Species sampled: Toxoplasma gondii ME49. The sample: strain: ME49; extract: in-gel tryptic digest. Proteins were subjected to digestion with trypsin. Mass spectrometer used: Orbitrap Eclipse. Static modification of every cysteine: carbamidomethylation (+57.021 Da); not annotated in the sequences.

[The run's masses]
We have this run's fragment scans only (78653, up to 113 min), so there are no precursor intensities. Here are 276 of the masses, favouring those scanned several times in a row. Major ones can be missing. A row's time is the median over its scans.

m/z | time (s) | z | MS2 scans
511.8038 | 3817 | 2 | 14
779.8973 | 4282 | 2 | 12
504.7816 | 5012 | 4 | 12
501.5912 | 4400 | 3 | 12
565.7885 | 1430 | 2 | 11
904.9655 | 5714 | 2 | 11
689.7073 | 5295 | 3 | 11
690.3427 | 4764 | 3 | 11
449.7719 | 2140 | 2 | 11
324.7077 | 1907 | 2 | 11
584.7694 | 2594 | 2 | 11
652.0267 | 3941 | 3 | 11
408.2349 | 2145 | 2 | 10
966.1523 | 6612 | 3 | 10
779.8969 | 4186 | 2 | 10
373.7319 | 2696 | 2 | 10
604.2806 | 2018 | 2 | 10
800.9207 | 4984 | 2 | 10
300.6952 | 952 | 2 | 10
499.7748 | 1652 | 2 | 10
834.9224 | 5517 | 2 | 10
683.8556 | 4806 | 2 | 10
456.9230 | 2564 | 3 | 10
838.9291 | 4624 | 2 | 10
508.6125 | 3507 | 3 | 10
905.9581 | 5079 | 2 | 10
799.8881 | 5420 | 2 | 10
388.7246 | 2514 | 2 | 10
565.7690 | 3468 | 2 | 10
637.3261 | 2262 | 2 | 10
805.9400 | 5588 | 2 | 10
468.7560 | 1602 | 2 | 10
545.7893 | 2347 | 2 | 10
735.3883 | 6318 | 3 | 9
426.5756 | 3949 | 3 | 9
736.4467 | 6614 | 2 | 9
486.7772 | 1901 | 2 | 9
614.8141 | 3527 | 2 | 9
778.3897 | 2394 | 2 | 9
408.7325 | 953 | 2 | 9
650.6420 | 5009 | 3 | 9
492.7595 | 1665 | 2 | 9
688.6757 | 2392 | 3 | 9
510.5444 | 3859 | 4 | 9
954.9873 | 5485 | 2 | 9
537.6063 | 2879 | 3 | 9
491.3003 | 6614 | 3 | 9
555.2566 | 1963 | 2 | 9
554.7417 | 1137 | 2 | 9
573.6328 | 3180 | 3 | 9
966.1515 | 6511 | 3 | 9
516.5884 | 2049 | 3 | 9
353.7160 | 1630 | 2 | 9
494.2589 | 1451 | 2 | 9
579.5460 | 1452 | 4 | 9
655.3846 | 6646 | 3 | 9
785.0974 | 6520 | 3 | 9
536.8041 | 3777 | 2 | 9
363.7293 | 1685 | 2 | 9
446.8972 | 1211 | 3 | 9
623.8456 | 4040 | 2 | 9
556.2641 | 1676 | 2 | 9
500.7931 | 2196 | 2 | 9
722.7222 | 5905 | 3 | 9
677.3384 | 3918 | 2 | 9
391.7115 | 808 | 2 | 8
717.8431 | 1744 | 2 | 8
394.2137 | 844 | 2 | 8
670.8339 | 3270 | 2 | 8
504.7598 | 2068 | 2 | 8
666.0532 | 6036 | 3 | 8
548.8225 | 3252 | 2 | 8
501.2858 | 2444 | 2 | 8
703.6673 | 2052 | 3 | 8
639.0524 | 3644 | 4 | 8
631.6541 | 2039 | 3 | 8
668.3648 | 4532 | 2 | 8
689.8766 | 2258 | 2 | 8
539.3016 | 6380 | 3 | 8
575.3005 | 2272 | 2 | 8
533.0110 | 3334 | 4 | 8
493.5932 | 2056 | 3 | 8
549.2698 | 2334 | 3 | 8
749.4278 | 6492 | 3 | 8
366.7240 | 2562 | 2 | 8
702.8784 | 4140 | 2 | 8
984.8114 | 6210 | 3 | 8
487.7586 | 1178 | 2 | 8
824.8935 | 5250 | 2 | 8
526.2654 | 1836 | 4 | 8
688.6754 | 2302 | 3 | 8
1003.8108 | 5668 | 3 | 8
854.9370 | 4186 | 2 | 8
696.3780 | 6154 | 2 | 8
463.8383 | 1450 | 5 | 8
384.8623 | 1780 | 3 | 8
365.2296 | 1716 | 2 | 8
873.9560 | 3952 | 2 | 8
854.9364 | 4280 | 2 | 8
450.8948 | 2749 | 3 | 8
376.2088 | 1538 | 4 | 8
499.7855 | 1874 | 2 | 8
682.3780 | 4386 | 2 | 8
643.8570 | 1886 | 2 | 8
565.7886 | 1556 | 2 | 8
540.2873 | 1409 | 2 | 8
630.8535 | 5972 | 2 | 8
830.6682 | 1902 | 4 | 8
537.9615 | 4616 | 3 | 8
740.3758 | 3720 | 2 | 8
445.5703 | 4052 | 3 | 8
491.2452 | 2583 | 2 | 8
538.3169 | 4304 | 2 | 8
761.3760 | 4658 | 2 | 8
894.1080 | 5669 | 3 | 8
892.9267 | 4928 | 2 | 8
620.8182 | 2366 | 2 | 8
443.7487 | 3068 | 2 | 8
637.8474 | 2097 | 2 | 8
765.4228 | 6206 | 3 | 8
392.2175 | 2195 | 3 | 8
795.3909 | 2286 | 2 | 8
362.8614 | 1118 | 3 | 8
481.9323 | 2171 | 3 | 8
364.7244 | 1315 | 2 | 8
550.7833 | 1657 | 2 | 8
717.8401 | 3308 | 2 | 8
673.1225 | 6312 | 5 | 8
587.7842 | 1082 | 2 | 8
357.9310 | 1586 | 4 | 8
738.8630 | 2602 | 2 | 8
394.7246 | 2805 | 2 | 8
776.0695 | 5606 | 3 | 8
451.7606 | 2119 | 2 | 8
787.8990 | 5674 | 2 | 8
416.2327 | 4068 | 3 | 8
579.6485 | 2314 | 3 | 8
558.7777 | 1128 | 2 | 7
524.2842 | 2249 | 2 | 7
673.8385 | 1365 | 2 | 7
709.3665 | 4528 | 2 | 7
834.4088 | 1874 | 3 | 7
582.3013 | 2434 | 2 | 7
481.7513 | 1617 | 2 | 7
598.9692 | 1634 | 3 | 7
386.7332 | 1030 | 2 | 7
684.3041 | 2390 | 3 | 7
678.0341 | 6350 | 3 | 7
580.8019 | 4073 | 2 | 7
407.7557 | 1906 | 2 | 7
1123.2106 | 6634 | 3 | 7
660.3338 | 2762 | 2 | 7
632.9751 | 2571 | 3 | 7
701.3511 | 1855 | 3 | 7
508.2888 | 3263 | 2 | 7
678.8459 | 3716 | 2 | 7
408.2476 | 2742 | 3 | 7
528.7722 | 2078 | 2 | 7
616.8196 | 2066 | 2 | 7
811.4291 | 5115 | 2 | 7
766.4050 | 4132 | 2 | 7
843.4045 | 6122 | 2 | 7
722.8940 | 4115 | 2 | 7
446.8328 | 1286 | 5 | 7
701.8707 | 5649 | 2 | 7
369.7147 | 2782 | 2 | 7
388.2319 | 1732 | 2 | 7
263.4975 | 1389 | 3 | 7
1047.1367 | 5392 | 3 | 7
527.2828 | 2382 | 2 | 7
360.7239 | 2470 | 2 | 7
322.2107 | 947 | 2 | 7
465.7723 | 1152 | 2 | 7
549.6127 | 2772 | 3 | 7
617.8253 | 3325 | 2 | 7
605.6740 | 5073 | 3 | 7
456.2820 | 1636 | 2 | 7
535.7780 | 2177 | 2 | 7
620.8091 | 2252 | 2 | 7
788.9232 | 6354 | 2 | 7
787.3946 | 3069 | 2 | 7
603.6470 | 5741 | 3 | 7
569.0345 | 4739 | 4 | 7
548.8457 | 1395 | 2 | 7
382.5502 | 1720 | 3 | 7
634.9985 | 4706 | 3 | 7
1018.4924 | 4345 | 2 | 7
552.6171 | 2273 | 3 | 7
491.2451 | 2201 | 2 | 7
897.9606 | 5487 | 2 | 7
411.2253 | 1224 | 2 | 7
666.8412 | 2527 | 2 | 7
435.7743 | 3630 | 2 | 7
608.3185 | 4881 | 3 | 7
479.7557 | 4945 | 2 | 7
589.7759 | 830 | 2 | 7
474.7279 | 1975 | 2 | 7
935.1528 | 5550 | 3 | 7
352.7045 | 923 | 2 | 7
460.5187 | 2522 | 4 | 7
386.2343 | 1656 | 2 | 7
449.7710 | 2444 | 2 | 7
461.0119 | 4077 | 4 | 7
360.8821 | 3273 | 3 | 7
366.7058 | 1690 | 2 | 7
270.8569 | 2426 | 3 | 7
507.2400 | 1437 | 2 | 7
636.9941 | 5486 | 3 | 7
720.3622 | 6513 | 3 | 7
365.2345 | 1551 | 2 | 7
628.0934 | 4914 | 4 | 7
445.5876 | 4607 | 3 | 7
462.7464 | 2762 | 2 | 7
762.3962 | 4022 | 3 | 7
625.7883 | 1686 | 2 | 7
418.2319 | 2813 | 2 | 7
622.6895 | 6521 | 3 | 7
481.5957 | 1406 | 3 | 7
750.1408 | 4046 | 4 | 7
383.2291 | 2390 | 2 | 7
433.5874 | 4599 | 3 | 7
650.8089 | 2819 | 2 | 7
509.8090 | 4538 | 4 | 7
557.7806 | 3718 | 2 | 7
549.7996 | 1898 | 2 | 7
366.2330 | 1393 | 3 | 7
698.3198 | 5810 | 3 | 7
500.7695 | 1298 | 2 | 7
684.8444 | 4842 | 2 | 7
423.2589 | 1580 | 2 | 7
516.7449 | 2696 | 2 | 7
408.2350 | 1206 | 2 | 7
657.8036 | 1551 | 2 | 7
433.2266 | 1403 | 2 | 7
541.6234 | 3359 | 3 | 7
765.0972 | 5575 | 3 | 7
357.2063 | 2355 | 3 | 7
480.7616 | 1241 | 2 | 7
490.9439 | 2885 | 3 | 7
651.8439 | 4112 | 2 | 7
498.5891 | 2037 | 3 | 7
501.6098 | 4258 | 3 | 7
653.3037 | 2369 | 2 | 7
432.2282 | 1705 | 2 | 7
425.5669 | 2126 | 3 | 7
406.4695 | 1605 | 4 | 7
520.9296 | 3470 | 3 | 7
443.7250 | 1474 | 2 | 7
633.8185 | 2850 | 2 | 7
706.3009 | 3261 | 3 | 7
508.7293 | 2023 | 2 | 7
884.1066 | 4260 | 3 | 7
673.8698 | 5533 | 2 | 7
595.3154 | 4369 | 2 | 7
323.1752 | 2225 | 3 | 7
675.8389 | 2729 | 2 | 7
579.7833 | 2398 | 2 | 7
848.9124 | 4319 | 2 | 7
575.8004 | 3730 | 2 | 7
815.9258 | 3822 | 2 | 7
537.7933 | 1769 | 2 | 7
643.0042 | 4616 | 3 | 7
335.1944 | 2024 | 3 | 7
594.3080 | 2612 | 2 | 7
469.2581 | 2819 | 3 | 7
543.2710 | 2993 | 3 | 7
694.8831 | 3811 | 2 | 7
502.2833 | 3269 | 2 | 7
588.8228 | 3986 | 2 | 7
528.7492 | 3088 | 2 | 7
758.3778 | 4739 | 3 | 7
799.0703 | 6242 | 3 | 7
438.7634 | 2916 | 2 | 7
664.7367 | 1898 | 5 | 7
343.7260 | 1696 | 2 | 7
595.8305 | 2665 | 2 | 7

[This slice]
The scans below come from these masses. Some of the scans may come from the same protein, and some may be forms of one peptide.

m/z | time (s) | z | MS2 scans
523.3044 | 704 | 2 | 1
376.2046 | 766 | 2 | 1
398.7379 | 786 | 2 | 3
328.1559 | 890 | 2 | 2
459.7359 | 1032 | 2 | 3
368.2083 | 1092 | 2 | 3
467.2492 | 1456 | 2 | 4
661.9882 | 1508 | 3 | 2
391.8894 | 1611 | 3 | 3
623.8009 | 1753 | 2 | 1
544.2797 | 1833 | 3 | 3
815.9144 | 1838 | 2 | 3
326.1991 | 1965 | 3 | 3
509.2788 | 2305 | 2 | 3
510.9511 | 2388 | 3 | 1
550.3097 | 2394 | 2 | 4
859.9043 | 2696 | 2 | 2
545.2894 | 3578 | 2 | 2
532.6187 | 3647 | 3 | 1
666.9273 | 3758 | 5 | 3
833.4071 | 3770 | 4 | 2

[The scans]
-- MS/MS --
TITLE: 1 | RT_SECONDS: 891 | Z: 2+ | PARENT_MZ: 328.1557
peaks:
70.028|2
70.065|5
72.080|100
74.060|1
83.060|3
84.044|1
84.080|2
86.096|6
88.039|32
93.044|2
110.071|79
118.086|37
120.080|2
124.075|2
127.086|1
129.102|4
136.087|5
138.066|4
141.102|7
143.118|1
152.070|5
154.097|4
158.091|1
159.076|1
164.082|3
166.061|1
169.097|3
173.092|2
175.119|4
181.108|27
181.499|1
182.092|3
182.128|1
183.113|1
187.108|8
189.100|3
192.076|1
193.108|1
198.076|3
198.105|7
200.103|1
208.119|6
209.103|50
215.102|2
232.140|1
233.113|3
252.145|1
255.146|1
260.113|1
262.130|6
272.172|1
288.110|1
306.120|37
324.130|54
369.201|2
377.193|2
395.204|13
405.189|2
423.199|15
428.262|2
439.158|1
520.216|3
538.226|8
Matched peaks: no assignments
Candidate peptides: no confident match

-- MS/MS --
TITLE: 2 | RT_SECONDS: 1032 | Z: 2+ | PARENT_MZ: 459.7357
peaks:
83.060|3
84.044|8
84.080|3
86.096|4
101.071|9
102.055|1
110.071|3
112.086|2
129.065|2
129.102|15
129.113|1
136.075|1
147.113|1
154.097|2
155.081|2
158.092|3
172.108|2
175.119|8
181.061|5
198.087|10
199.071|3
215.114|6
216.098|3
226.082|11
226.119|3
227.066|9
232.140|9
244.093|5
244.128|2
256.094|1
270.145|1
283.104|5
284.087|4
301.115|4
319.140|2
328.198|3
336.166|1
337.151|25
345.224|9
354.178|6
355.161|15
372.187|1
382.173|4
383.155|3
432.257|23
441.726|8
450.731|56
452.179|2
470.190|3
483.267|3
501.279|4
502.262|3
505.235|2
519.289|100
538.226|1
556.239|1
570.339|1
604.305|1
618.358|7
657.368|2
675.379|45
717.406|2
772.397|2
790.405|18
Matched peaks: y1 at 175.119; y2 at 232.140; y3 at 345.224; y4 at 432.257; y5 at 519.289; y6 at 618.358; y7 at 675.379; y8 at 790.405; b2 at 244.093; b3 at 301.115; y1-NH3 at 158.092; y2-NH3 at 215.114; y3-NH3 at 328.198; y5-H2O at 501.279; y5-NH3 at 502.262; y7-H2O at 657.368; y8-H2O at 772.397; b2-H2O at 226.082; b2-NH3 at 227.066; b3-H2O at 283.104; b3-NH3 at 284.087; b4-H2O at 382.173; b4-NH3 at 383.155; b5-NH3 at 470.190; b6-H2O at 556.239; a1 at 101.071; a2 at 216.098; precursor-H2O++ at 450.731; int GVS-H2O at 226.119; int GVS at 244.128; imm(Q-NH3) at 84.044; imm(L/I) at 86.096; imm(R-NH3) at 112.086; imm(R) at 129.113
Candidate peptides:
#1 QDGVSSLGR (0.99)

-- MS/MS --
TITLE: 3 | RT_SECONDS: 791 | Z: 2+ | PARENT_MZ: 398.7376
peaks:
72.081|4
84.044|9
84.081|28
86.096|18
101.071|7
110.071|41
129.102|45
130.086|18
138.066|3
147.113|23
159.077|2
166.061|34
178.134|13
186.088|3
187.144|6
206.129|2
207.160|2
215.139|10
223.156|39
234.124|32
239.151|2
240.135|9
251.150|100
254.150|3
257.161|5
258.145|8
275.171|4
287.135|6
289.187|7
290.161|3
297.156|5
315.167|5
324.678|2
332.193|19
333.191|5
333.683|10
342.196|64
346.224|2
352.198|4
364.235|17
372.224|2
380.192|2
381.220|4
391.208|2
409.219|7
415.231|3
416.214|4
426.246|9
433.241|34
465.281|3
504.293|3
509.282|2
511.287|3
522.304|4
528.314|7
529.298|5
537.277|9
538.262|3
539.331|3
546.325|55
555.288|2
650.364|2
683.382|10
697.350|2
Matched peaks: y1 at 147.113; y2 at 275.171; y3 at 332.193; y4 at 433.241; y5 at 546.325; y6 at 683.382; y6++ at 342.196; b2 at 251.150; b3 at 364.235; b4 at 465.281; b5 at 522.304; b6 at 650.364; y1-H2O at 129.102; y1-NH3 at 130.086; y2-H2O at 257.161; y2-NH3 at 258.145; y3-NH3 at 315.167; y4-H2O at 415.231; y4-NH3 at 416.214; y5-H2O at 528.314; y5-NH3 at 529.298; y6-H2O++ at 333.191; y6-NH3++ at 333.683; b3-H2O at 346.224; b5-H2O at 504.293; a2 at 223.156; int TG at 159.077; int GQ at 186.088; int LT-CO at 187.144; int LT at 215.139; int TGQ at 287.135; int HLT at 352.198; int HLTG at 409.219; imm(Q-NH3) at 84.044; imm(K-NH3) at 84.081; imm(L/I) at 86.096; imm(Q) at 101.071; imm(H) at 110.071
Candidate peptides:
#1 LHLTGQK (0.99)

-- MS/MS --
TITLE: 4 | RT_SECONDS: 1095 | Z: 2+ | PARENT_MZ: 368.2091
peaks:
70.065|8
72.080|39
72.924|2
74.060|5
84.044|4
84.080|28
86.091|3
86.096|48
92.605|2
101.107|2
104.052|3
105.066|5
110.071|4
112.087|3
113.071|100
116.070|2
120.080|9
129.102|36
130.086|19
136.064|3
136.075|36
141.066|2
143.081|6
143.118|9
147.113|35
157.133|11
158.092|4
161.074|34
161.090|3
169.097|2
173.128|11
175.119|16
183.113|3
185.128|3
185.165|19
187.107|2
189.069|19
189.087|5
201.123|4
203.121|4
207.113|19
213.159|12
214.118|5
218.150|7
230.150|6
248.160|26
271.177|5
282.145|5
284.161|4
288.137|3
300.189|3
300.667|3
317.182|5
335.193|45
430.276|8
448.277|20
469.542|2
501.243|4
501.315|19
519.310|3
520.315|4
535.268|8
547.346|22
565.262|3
Matched peaks: y1 at 147.113; y2 at 248.160; y3 at 335.193; y4 at 448.277; y5 at 547.346; b2 at 189.069; b3 at 288.137; y1-H2O at 129.102; y1-NH3 at 130.086; y2-H2O at 230.150; y3-H2O at 317.182; a2 at 161.074; int IS-CO at 173.128; int IS-H2O at 183.113; int VI-CO at 185.165; int ST at 189.087; int IS at 201.123; int VI at 213.159; int VIS at 300.189; imm(V) at 72.080; imm(T) at 74.060; imm(K-NH3) at 84.080; imm(L/I) at 86.096; imm(K) at 101.107; imm(M) at 104.052
Candidate peptides:
#1 GMVISTK (0.99)

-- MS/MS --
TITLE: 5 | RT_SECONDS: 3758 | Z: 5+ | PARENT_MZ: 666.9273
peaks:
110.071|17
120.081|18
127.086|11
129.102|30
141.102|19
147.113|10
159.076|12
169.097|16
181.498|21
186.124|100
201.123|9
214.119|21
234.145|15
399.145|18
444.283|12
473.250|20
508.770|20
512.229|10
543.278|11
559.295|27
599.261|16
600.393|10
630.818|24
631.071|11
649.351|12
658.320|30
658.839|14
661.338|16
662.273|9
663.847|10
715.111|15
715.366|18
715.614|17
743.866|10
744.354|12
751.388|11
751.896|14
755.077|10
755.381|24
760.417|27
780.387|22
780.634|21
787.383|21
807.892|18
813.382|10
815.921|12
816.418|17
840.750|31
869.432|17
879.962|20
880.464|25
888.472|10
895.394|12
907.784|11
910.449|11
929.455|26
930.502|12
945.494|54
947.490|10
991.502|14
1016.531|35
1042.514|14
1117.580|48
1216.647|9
Matched peaks: y1 at 147.113; y2 at 234.145; y4 at 444.283; y6 at 760.417; y7 at 888.472; y8 at 945.494; y8++ at 473.250; y9 at 1016.531; y9++ at 508.770; y10 at 1117.580; y10++ at 559.295; y11 at 1216.647; y14++ at 751.388; y15++ at 815.921; y16++ at 879.962; y23+++ at 869.432; b2 at 214.119; y1-H2O at 129.102; a2 at 186.124; int VT at 201.123; int TCH at 399.145; int TCHL at 512.229; imm(H) at 110.071; imm(F) at 120.081; y14++ M+1 at 751.896; y15++ M+1 at 816.418; y16++ M+1 at 880.464
Candidate peptides:
#1 NVTCHLSPCFEQVKEGDIVTAGQCRPLSK (0.99)

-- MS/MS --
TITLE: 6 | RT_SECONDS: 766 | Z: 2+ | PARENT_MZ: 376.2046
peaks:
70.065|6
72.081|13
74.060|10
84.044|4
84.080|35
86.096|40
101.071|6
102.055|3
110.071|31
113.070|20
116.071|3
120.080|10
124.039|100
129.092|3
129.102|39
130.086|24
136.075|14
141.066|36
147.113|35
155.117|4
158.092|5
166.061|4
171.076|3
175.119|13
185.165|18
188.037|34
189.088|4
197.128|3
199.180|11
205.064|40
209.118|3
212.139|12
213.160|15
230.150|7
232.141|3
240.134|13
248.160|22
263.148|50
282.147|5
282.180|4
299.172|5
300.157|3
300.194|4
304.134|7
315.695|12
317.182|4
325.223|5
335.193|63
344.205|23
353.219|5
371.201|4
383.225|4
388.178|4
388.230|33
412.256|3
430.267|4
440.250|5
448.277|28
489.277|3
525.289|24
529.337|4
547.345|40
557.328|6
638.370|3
Relative to scan 4, this peptide measures about 15.99 Da heavier. Recurring here: that scan's y1, y2, y3, y4 and y5. Moved by the same mass: scan 4's b2 to 205.064, b3 to 304.134.
Matched peaks: y1 at 147.113; y2 at 248.160; y3 at 335.193; y4 at 448.277; y5 at 547.345; b2 at 205.064; b3 at 304.134; y1-H2O at 129.102; y1-NH3 at 130.086; y2-H2O at 230.150; y3-H2O at 317.182; y4-H2O at 430.267; y5-H2O at 529.337; b2-CH4SO at 141.066; b3-CH4SO at 240.134; b4-CH4SO at 353.219; b5-CH4SO at 440.250; precursor-CH4SO++ at 344.205; int VIS-H2O at 282.180; int VIS at 300.194; imm(V) at 72.081; imm(T) at 74.060; imm(K-NH3) at 84.080; imm(L/I) at 86.096
Candidate peptides:
#1 GM(+15.99)VISTK (0.99)

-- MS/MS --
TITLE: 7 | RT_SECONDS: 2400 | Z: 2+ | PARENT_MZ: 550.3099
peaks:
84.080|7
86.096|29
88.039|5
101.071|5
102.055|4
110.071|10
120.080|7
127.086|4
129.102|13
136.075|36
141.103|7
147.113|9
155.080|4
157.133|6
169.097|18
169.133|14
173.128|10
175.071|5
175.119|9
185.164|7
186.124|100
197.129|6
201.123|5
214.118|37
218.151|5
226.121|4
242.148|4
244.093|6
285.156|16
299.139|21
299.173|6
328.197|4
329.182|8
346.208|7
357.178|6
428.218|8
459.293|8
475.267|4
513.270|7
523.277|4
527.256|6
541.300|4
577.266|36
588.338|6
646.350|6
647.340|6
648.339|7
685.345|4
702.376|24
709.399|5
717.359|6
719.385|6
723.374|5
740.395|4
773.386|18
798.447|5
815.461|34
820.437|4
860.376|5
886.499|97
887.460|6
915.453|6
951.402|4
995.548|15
Matched peaks: y1 at 147.113; y2 at 218.151; y3 at 346.208; y4 at 459.293; y5 at 588.338; y6 at 702.376; y7 at 815.461; y8 at 886.499; b2 at 214.118; b3 at 285.156; y1-H2O at 129.102; y2-NH3 at 201.123; y3-H2O at 328.197; y3-NH3 at 329.182; y6-NH3 at 685.345; a2 at 186.124; precursor-H2O++ at 541.300; int LQ at 242.148; int NE at 244.093; int ALN at 299.173; int LNE at 357.178; imm(K-NH3) at 84.080; imm(L/I) at 86.096; imm(Q) at 101.071; imm(E) at 102.055
Candidate peptides:
#1 NVALNELQAK (0.99)

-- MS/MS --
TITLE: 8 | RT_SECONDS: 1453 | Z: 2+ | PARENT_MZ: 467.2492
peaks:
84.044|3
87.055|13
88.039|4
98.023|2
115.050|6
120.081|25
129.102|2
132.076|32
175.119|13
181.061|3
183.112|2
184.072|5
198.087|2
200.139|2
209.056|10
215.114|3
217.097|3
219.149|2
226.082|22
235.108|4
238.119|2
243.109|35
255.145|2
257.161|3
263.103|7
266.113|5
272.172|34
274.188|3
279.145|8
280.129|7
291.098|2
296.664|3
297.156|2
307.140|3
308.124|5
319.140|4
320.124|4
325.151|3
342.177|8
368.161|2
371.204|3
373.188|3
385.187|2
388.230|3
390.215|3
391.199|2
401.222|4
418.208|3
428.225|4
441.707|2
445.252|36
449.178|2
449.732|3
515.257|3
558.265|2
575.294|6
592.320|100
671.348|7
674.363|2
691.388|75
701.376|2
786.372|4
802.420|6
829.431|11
Matched peaks: y1 at 175.119; y2 at 274.188; y3 at 388.230; y4 at 445.252; y5 at 592.320; y5++ at 296.664; y6 at 691.388; b2 at 243.109; b3 at 342.177; y2-NH3 at 257.161; y3-NH3 at 371.204; y4-NH3 at 428.225; y5-NH3 at 575.294; y6-NH3 at 674.363; y7-NH3 at 802.420; b2-NH3 at 226.082; b3-NH3 at 325.151; a1 at 87.055; a2 at 215.114; int FGN at 319.140; int VFGN at 418.208; imm(Q-NH3) at 84.044; imm(F) at 120.081
Candidate peptides:
#1 NQVFGNVR (0.99)

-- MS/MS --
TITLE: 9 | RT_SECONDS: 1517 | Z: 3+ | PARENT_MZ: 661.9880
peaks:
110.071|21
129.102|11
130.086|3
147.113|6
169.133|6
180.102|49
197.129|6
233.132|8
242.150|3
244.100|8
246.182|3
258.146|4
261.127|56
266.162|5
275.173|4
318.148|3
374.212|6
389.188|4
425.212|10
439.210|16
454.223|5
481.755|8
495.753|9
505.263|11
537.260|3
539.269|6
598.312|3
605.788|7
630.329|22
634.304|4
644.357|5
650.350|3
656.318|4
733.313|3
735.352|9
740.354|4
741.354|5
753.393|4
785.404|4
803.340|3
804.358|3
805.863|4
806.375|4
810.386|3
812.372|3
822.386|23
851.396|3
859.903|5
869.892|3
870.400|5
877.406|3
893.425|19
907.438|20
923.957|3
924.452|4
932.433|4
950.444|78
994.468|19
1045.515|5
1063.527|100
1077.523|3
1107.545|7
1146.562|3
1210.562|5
Matched peaks: y1 at 147.113; y2 at 246.182; y5 at 650.350; y6 at 810.386; y7 at 907.438; y7++ at 454.223; y8 at 994.468; y9 at 1107.545; y14++ at 859.903; y15++ at 923.957; b2 at 266.162; b6 at 740.354; b7 at 877.406; b7++ at 439.210; b8++ at 495.753; b9 at 1077.523; b9++ at 539.269; b12++ at 741.354; b13++ at 805.863; b14++ at 869.892; y1-H2O at 129.102; y1-NH3 at 130.086; y14-NH3++ at 851.396; precursor-NH3+++ at 656.318; imm(H) at 110.071; b14++ M+1 at 870.400; y15++ M+1 at 924.452
Candidate peptides:
#1 HKNVTCHLSPCFEQVK (0.99)
Probably mixed in: IM(+15.99)IGASTETEQK/2 at m/z 662.33, with b2 at 261.127; y2 at 275.173; b3 at 374.212; y4 at 505.263; y5 at 634.304; y6 at 735.352; y7 at 822.386; y8 at 893.425; y9 at 950.444; y10 at 1063.527; y11 at 1210.562

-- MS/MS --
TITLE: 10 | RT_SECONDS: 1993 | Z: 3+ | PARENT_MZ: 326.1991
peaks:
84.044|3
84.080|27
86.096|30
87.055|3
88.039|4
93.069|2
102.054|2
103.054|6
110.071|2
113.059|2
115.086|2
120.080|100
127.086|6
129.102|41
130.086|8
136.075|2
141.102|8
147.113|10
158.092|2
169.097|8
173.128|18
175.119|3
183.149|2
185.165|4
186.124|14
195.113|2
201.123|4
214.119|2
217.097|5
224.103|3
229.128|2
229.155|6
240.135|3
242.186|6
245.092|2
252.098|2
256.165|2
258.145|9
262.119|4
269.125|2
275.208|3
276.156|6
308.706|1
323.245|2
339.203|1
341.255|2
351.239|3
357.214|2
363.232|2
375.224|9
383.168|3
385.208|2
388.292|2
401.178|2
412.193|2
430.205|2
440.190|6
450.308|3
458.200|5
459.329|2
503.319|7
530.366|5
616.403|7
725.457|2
Matched peaks: y1 at 147.113; y2 at 276.156; y3 at 375.224; y4 at 503.319; y5 at 616.403; y5++ at 308.706; b2 at 262.119; y1-H2O at 129.102; y1-NH3 at 130.086; y2-H2O at 258.145; y3-H2O at 357.214; b2-NH3 at 245.092; int NV-CO at 186.124; int NV at 214.119; int LK at 242.186; int VLK at 341.255; imm(E-H2O) at 84.044; imm(K-NH3) at 84.080; imm(L/I) at 86.096; imm(N) at 87.055; imm(E) at 102.054; imm(F) at 120.080
Candidate peptides:
#1 FNVLKVEK (0.99)

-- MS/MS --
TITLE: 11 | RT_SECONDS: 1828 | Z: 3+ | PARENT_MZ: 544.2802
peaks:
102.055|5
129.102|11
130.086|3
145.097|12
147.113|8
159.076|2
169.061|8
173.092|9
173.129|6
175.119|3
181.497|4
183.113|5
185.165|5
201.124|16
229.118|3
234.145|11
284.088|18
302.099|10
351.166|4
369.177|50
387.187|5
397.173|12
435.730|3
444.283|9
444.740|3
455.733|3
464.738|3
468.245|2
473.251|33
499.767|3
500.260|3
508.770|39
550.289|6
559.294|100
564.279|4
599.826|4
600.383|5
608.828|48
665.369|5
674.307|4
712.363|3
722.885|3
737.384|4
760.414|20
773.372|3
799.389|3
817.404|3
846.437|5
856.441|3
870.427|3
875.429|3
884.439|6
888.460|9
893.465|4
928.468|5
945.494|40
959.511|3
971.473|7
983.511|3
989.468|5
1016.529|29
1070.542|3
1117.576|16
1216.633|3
Against scan 5, the neutral mass is about 1699.78 Da lighter. The peaks in common include scan 5's y4, y6, y8, y8++, y9, y9++, y10 and y10++.
Matched peaks: y1 at 147.113; y2 at 234.145; y4 at 444.283; y5 at 600.383; y6 at 760.414; y7++ at 444.740; y8 at 945.494; y8++ at 473.251; y9 at 1016.529; y9++ at 508.770; y10 at 1117.576; y10++ at 559.294; y11++ at 608.828; y12++ at 665.369; y13++ at 722.885; b3 at 302.099; y1-H2O at 129.102; y1-NH3 at 130.086; y8-NH3 at 928.468; y8-NH3++ at 464.738; y9-H2O++ at 499.767; y9-NH3++ at 500.260; y10-H2O++ at 550.289; y11-H2O++ at 599.826; b2-H2O at 169.061; b3-H2O at 284.088; b4-H2O at 397.173; a1 at 102.055; a2 at 159.076; int TA-CO at 145.097; int TA at 173.092; int VT-CO at 173.129; int VT-H2O at 183.113; int VT at 201.124; int DI at 229.118
Candidate peptides:
#1 EGDIVTAGQCRPLSK (0.99)

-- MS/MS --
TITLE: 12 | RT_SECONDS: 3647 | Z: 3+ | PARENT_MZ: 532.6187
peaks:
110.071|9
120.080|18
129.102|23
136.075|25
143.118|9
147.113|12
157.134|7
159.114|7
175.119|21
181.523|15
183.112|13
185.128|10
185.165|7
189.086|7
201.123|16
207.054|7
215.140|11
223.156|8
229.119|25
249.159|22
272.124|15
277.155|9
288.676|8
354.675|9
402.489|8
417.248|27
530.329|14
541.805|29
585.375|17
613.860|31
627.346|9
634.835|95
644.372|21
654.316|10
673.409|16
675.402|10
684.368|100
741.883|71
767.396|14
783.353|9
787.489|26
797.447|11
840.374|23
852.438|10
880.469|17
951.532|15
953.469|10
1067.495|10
Matched peaks: y1 at 175.119; y5 at 585.375; y7 at 797.447; y9++ at 541.805; y11++ at 634.835; y12++ at 684.368; y13++ at 741.883; b2 at 229.119; a2 at 201.123; int DVG at 272.124
Candidate peptides:
#1 LDVGEERPDLSPLR (0.99)
Probably mixed in: LSHVCGADLNILER/3 at m/z 532.94, with y3 at 417.248; y4 at 530.329; y5 at 644.372; b8 at 840.374; b10 at 1067.495

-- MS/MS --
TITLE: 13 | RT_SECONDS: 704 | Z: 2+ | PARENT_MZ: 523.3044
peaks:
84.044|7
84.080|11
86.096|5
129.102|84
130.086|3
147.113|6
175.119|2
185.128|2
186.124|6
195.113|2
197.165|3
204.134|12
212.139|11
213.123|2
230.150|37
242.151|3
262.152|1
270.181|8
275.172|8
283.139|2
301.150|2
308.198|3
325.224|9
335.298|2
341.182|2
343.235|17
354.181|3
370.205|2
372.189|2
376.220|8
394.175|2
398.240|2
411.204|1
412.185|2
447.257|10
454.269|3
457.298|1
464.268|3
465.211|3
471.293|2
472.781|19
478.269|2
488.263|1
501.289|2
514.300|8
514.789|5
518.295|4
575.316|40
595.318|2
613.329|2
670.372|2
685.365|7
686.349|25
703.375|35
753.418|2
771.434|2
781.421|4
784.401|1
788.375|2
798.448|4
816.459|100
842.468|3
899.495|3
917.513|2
Matched peaks: y1 at 175.119; y2 at 262.152; y7 at 703.375; y8 at 816.459; y9 at 917.513; b2 at 230.150; b3 at 343.235; y7-H2O at 685.365; y7-NH3 at 686.349; y8-H2O at 798.448; y9-H2O at 899.495; b2-H2O at 212.139; b2-NH3 at 213.123; b3-H2O at 325.224; precursor-H2O++ at 514.300; precursor-NH3++ at 514.789; imm(K-NH3) at 84.080; imm(L/I) at 86.096
Candidate peptides:
#1 KTLVVGADSR (0.80)
#2 KTGALVEATR (0.05)

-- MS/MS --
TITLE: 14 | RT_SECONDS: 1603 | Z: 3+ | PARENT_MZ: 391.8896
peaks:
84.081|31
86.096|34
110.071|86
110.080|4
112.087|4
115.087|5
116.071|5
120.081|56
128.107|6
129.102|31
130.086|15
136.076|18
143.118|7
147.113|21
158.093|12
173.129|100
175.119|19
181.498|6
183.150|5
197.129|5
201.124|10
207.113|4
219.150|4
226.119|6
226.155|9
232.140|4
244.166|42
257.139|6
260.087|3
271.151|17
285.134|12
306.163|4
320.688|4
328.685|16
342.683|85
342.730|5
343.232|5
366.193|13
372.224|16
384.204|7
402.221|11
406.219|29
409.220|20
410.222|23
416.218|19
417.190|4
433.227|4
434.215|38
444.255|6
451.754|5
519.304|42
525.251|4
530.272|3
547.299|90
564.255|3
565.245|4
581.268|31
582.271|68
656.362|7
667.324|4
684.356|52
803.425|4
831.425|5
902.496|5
Matched peaks: y1 at 147.113; y2 at 244.166; y3 at 343.232; b2 at 271.151; b3 at 434.215; b4 at 547.299; b5 at 684.356; b5++ at 342.683; b6 at 831.425; b6++ at 416.218; y1-H2O at 129.102; y1-NH3 at 130.086; y2-H2O at 226.155; b3-NH3 at 417.190; b4-NH3 at 530.272; a3 at 406.219; a4 at 519.304; a5 at 656.362; int VP at 197.129; int HF-CO at 257.139; int HF at 285.134; int HFV at 384.204; imm(K-NH3) at 84.081; imm(L/I) at 86.096; imm(H) at 110.071; imm(R-NH3) at 112.087; imm(F) at 120.081; imm(Y) at 136.076
Candidate peptides:
#1 RNYLHFVPK (0.99)

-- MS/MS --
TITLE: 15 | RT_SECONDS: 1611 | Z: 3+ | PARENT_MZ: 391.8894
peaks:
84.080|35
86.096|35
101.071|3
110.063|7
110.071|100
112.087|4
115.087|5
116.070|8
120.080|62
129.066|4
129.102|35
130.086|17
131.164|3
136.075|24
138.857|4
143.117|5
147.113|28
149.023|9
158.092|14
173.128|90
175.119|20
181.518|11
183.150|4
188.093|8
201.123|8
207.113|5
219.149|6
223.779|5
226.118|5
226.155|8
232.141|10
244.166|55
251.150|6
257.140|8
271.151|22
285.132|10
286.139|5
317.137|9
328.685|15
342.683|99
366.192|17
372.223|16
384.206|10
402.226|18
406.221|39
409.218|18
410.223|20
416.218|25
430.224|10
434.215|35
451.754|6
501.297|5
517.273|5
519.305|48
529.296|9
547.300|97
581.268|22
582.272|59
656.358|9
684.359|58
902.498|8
The same precursor as scan 14 and at about the same time. The peaks in common include that scan's b2, b3, b4, b5, b5++, b6++, y1 and y2.
Matched peaks: y1 at 147.113; y2 at 244.166; b2 at 271.151; b3 at 434.215; b4 at 547.300; b5 at 684.359; b5++ at 342.683; b6++ at 416.218; y1-H2O at 129.102; y1-NH3 at 130.086; y2-H2O at 226.155; a3 at 406.221; a4 at 519.305; int LH at 251.150; int HF-CO at 257.140; int HF at 285.132; int HFV at 384.206; imm(K-NH3) at 84.080; imm(L/I) at 86.096; imm(H) at 110.071; imm(R-NH3) at 112.087; imm(F) at 120.080; imm(Y) at 136.075
Candidate peptides:
#1 RNYLHFVPK (0.99)

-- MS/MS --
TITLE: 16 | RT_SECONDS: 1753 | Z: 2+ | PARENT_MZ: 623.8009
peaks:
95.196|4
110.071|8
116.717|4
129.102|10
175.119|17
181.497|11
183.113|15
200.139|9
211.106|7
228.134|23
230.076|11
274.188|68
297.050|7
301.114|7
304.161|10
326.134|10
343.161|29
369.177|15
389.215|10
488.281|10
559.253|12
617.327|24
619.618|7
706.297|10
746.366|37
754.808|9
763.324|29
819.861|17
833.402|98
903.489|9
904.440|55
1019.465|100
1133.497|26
Matched peaks: y1 at 175.119; y2 at 274.188; y3 at 389.215; y4 at 488.281; y5 at 617.327; y6 at 746.366; y7 at 833.402; y8 at 904.440; y9 at 1019.465; b2 at 228.134; b3 at 343.161; b2-NH3 at 211.106; b3-NH3 at 326.134; a2 at 200.139; int ND at 230.076; int NDA at 301.114
Candidate peptides:
#1 LNDASEEVDVR (0.99)

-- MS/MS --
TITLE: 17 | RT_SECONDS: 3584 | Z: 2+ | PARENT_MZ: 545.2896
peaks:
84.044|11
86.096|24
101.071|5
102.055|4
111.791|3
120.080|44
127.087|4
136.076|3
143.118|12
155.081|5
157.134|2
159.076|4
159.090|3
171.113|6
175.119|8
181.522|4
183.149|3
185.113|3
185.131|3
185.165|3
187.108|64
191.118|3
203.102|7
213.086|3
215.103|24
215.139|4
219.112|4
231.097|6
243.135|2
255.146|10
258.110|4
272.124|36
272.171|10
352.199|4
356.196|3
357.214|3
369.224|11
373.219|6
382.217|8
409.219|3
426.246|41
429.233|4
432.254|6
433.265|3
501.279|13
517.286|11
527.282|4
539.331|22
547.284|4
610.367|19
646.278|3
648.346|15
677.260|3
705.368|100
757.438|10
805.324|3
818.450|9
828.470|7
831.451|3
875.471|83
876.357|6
Matched peaks: y1 at 175.119; y2 at 272.171; y3 at 373.219; y4 at 501.279; y5 at 648.346; y6 at 705.368; y7 at 818.450; y8 at 875.471; b2 at 215.103; b3 at 272.124; y2-NH3 at 255.146; y3-NH3 at 356.196; y8-H2O++ at 429.233; a2 at 187.108; int GL-CO at 143.118; int GL at 171.113; imm(Q-NH3) at 84.044; imm(L/I) at 86.096; imm(Q) at 101.071; imm(F) at 120.080
Candidate peptides:
#1 DVGLGFQTPR (0.99)

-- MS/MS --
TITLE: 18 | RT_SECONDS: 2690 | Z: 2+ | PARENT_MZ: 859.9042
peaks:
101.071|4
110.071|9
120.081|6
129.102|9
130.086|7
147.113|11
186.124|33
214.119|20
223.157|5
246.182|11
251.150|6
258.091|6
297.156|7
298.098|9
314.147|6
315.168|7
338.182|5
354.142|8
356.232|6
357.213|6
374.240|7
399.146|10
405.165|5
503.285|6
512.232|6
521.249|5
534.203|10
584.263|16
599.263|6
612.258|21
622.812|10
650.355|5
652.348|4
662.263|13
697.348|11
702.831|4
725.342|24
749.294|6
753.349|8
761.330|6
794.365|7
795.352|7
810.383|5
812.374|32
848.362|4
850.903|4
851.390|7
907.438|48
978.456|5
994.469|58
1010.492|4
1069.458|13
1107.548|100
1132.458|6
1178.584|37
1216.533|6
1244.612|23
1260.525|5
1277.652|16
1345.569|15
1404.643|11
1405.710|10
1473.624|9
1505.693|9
Against scan 9, this peptide measures about 265.15 Da lighter. Recurring here: scan 9's y1, y2, y5, y6, y7, y8 and y9. Moved by the same mass: that scan's b7 to 612.258 (b5 here), b9 to 812.374 (b7 here).
Matched peaks: y1 at 147.113; y2 at 246.182; y3 at 374.240; y4 at 503.285; y5 at 650.355; y6 at 810.383; y7 at 907.438; y8 at 994.469; y9 at 1107.548; y10 at 1244.612; y10++ at 622.812; y11 at 1404.643; y11++ at 702.831; y12 at 1505.693; y12++ at 753.349; b2 at 214.119; b3 at 315.168; b5 at 612.258; b6 at 725.342; b7 at 812.374; b9 at 1069.458; b10 at 1216.533; b11 at 1345.569; b12 at 1473.624; y1-H2O at 129.102; y1-NH3 at 130.086; y3-H2O at 356.232; y3-NH3 at 357.213; b3-H2O at 297.156; b7-H2O at 794.365; b7-NH3 at 795.352; a2 at 186.124; a5 at 584.263; a6 at 697.348; precursor-H2O++ at 850.903; precursor-NH3++ at 851.390; int HL-CO at 223.157; int HL at 251.150; int PC at 258.091; int CH at 298.098; int HLS at 338.182; int TCH at 399.146; int TCHL at 512.232; int PCFE at 534.203; int PCFEQ at 662.263; int PCFEQV at 761.330; imm(Q) at 101.071; imm(H) at 110.071; imm(F) at 120.081
Candidate peptides:
#1 NVTCHLSPCFEQVK (0.99)
Probably mixed in: GGAQGAVAPGTAEATTGFR/2 at m/z 859.93, with b4 at 314.147; y6 at 652.348; y10 at 1010.492; y12 at 1178.584; y13 at 1277.652; y15 at 1405.710

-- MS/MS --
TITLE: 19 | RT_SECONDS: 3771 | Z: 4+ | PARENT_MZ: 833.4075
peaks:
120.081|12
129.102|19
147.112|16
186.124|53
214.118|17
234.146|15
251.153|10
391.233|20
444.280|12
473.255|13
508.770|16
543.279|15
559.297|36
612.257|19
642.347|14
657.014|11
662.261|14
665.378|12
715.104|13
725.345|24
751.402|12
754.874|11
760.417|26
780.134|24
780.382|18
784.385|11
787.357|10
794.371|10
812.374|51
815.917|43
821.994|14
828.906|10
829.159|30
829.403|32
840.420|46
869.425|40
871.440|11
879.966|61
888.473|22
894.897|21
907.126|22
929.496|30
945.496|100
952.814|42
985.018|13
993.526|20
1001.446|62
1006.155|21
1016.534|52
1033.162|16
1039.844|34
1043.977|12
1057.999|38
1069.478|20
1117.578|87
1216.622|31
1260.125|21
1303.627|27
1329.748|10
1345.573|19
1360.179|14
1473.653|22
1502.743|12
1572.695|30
The same neutral mass as scan 5, at another charge and at about the same time. Shared peaks include that scan's y9, y9++, y10, y10++, y14++, y15++, y16++ and y23+++.
Matched peaks: y1 at 147.112; y2 at 234.146; y4 at 444.280; y6 at 760.417; y7 at 888.473; y8 at 945.496; y8++ at 473.255; y9 at 1016.534; y9++ at 508.770; y10 at 1117.578; y10++ at 559.297; y12 at 1329.748; y12++ at 665.378; y14++ at 751.402; y15++ at 815.917; y16++ at 879.966; y17++ at 929.496; y18++ at 993.526; y22++ at 1260.125; y22+++ at 840.420; y23++ at 1303.627; y23+++ at 869.425; y24++ at 1360.179; y24+++ at 907.126; y25+++ at 952.814; y26+++ at 1006.155; y26++++ at 754.874; y27+++ at 1039.844; y27++++ at 780.134; b2 at 214.118; b5 at 612.257; b6 at 725.345; b7 at 812.374; b11 at 1345.573; b13 at 1572.695; b17++ at 1001.446; b18++ at 1057.999; b27+++ at 1033.162; y1-H2O at 129.102; y7-NH3 at 871.440; y18-NH3++ at 985.018; b7-H2O at 794.371; a2 at 186.124; a7 at 784.385; precursor-H2O++++ at 828.906; precursor-NH3++++ at 829.159; int PCFEQ at 662.261; imm(F) at 120.081; y27++++ M+1 at 780.382; precursor-NH3++++ M+1 at 829.403
Candidate peptides:
#1 NVTCHLSPCFEQVKEGDIVTAGQCRPLSK (0.99)

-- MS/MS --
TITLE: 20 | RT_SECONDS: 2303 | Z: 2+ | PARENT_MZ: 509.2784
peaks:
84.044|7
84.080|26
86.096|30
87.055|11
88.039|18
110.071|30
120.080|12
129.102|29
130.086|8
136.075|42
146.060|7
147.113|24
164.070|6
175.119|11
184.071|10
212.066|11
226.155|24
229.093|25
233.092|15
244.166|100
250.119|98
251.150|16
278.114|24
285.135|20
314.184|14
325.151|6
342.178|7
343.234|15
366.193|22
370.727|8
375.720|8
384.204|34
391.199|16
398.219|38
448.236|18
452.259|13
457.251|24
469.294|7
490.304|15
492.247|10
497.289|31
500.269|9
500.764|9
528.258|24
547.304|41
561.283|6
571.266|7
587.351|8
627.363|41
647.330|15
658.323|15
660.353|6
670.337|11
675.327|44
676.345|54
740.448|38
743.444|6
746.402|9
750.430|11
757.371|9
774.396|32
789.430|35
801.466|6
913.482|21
Against scan 15, the neutral mass is about 156.10 Da lighter. The peaks in common include that scan's y1 and y2. Moved by the same mass: that scan's b3 to 278.114 (b2 here), b4 to 391.199 (b3 here), b5 to 528.258 (b4 here).
Matched peaks: y1 at 147.113; y2 at 244.166; y3 at 343.234; y4 at 490.304; y5 at 627.363; y5++ at 314.184; y6 at 740.448; y6++ at 370.727; y7++ at 452.259; b2 at 278.114; b3 at 391.199; b4 at 528.258; b5 at 675.327; b6 at 774.396; y1-H2O at 129.102; y1-NH3 at 130.086; y2-H2O at 226.155; b6-NH3 at 757.371; a1 at 87.055; a2 at 250.119; a5 at 647.330; a6 at 746.402; precursor-NH3++ at 500.764; int LH at 251.150; int HF at 285.135; int HFV at 384.204; int LHF at 398.219; int LHFV at 497.289; int YLHF at 561.283; imm(K-NH3) at 84.080; imm(L/I) at 86.096; imm(H) at 110.071; imm(F) at 120.080; imm(Y) at 136.075
Candidate peptides:
#1 NYLHFVPK (0.99)
Probably mixed in: NNLEVCIR/2 at m/z 509.26, with y1 at 175.119; b2 at 229.093; b3 at 342.178; y3 at 448.236; y4 at 547.304; y5 at 676.345; y6 at 789.430

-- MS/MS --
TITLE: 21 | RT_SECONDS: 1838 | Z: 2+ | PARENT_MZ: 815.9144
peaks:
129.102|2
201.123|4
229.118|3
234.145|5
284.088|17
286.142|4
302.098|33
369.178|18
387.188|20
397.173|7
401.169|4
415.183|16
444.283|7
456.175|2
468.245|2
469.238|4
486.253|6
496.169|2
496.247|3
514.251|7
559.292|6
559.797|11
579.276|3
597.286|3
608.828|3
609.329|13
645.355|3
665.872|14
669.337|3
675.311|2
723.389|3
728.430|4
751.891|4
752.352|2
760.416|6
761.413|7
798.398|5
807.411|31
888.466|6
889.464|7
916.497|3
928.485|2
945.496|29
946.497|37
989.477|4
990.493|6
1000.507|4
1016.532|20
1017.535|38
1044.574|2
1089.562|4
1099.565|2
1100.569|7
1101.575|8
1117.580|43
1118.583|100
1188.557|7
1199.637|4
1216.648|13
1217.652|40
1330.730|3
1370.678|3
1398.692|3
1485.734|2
Same neutral mass as scan 11, in a different charge state and at about the same time. The peaks in common include scan 11's y2, y4, y6, y8, y9, y10, y10++ and y11++.
Matched peaks: y2 at 234.145; y4 at 444.283; y6 at 760.416; y7 at 888.466; y8 at 945.496; y9 at 1016.532; y10 at 1117.580; y10++ at 559.292; y11 at 1216.648; y11++ at 608.828; b3 at 302.098; b4 at 415.183; b5 at 514.251; y1-H2O at 129.102; y10-H2O at 1099.565; b3-H2O at 284.088; b4-H2O at 397.173; b6-H2O at 597.286; a4 at 387.188; a5 at 486.253; int GDI at 286.142; y7 M+1 at 889.464
Candidate peptides:
#1 EGDIVTAGQCRPLSK (0.99)

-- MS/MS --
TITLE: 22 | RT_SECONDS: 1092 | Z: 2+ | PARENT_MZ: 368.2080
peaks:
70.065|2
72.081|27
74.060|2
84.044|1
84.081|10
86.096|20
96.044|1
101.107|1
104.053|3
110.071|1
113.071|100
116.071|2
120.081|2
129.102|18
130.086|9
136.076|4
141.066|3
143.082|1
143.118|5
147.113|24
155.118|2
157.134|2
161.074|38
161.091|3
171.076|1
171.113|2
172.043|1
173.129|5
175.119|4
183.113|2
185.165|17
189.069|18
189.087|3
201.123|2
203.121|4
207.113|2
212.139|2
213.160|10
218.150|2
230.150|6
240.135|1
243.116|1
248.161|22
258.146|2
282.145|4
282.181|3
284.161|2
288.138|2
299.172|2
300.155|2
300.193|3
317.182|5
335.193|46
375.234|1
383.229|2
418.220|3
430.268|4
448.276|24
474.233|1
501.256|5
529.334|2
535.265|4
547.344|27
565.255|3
Same precursor as scan 4 and at about the same time. Recurring here: that scan's b2, b3, y1, y2, y3, y4 and y5.
Matched peaks: y1 at 147.113; y2 at 248.161; y3 at 335.193; y4 at 448.276; y5 at 547.344; b2 at 189.069; b3 at 288.138; y1-H2O at 129.102; y1-NH3 at 130.086; y2-H2O at 230.150; y3-H2O at 317.182; y4-H2O at 430.268; y5-H2O at 529.334; a2 at 161.074; int ST-CO at 161.091; int ST-H2O at 171.076; int IS-CO at 173.129; int IS-H2O at 183.113; int VI-CO at 185.165; int ST at 189.087; int IS at 201.123; int VI at 213.160; int VIS-H2O at 282.181; int VIS at 300.193; imm(V) at 72.081; imm(T) at 74.060; imm(K-NH3) at 84.081; imm(L/I) at 86.096; imm(K) at 101.107; imm(M) at 104.053
Candidate peptides:
#1 GMVISTK (0.99)

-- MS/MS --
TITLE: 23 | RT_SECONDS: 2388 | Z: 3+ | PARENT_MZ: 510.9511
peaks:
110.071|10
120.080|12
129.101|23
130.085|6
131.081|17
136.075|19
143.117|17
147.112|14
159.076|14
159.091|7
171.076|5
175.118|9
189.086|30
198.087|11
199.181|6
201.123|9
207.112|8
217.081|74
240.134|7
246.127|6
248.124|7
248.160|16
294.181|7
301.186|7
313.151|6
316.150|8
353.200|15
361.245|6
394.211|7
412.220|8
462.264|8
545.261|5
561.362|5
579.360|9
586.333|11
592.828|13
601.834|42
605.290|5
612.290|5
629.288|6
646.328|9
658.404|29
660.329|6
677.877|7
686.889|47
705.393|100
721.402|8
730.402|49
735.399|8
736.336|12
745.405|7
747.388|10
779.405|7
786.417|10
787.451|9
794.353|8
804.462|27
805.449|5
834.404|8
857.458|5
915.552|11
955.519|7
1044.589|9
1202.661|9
Matched peaks: y1 at 147.112; y2 at 248.160; y3 at 361.245; y5 at 561.362; y6 at 658.404; y7 at 787.451; y8 at 915.552; y9 at 1044.589; y11 at 1202.661; y11++ at 601.834; y13++ at 686.889; y14++ at 730.402; b2 at 159.076; y1-H2O at 129.101; y1-NH3 at 130.085; y11-H2O++ at 592.828; y13-H2O++ at 677.877; y14-H2O++ at 721.402; b3-H2O at 198.087; a2 at 131.081
Candidate peptides:
#1 ASGIGTEKEPSLLTK (0.99)

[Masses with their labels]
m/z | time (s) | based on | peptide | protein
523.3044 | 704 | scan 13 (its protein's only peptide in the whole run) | KTLVVGADSR (uncertain) | Uncharacterized protein (S8F1N7), if the peptide is right (rests on one peptide)
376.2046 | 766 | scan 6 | GM(+15.99)VISTK | RPS11
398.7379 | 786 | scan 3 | LHLTGQK | RPS11
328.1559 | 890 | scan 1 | unknown | -
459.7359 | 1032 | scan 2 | QDGVSSLGR | RPS11
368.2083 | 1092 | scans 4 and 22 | GMVISTK | RPS11
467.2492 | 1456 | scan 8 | NQVFGNVR | RPS11
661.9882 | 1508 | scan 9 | HKNVTCHLSPCFEQVK | RPS11
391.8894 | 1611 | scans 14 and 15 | RNYLHFVPK | RPS11
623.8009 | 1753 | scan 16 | LNDASEEVDVR | Pre-mRNA-splicing factor CWC26, related protein (S8F8H1)
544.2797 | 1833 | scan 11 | EGDIVTAGQCRPLSK | RPS11
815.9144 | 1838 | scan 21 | EGDIVTAGQCRPLSK | RPS11
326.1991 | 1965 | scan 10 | FNVLKVEK | RPS11
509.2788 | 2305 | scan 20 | NYLHFVPK | RPS11
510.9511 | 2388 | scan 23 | ASGIGTEKEPSLLTK | Pre-mRNA-splicing factor CWC26, related protein (S8F8H1)
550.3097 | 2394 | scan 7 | NVALNELQAK | Pre-mRNA-splicing factor CWC26, related protein (S8F8H1)
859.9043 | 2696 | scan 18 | NVTCHLSPCFEQVK | RPS11
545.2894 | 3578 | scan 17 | DVGLGFQTPR | RPS11
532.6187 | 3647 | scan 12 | LDVGEERPDLSPLR | Pre-mRNA-splicing factor CWC26, related protein (S8F8H1)
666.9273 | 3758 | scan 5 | NVTCHLSPCFEQVKEGDIVTAGQCRPLSK | RPS11
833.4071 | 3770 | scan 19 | NVTCHLSPCFEQVKEGDIVTAGQCRPLSK | RPS11

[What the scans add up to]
- Scans 2, 3, 4, 5, 6, 8, 9, 10, 11, 14, 15, 17, 18, 19, 20, 21 and 22: 12 peptides of Small ribosomal subunit protein uS17 (RPS11, A0A125YQR6). These scans cover residues 15-30, 39-48, 75-81, 90-98, 106-136 and 140-155 of its 161 residues.
- Scans 7, 12, 16 and 23: 4 peptides of Pre-mRNA-splicing factor CWC26, related protein (TGME49_264130, S8F8H1). These scans cover residues 61-71, 135-144, 259-272 and 481-495 of its 673 residues.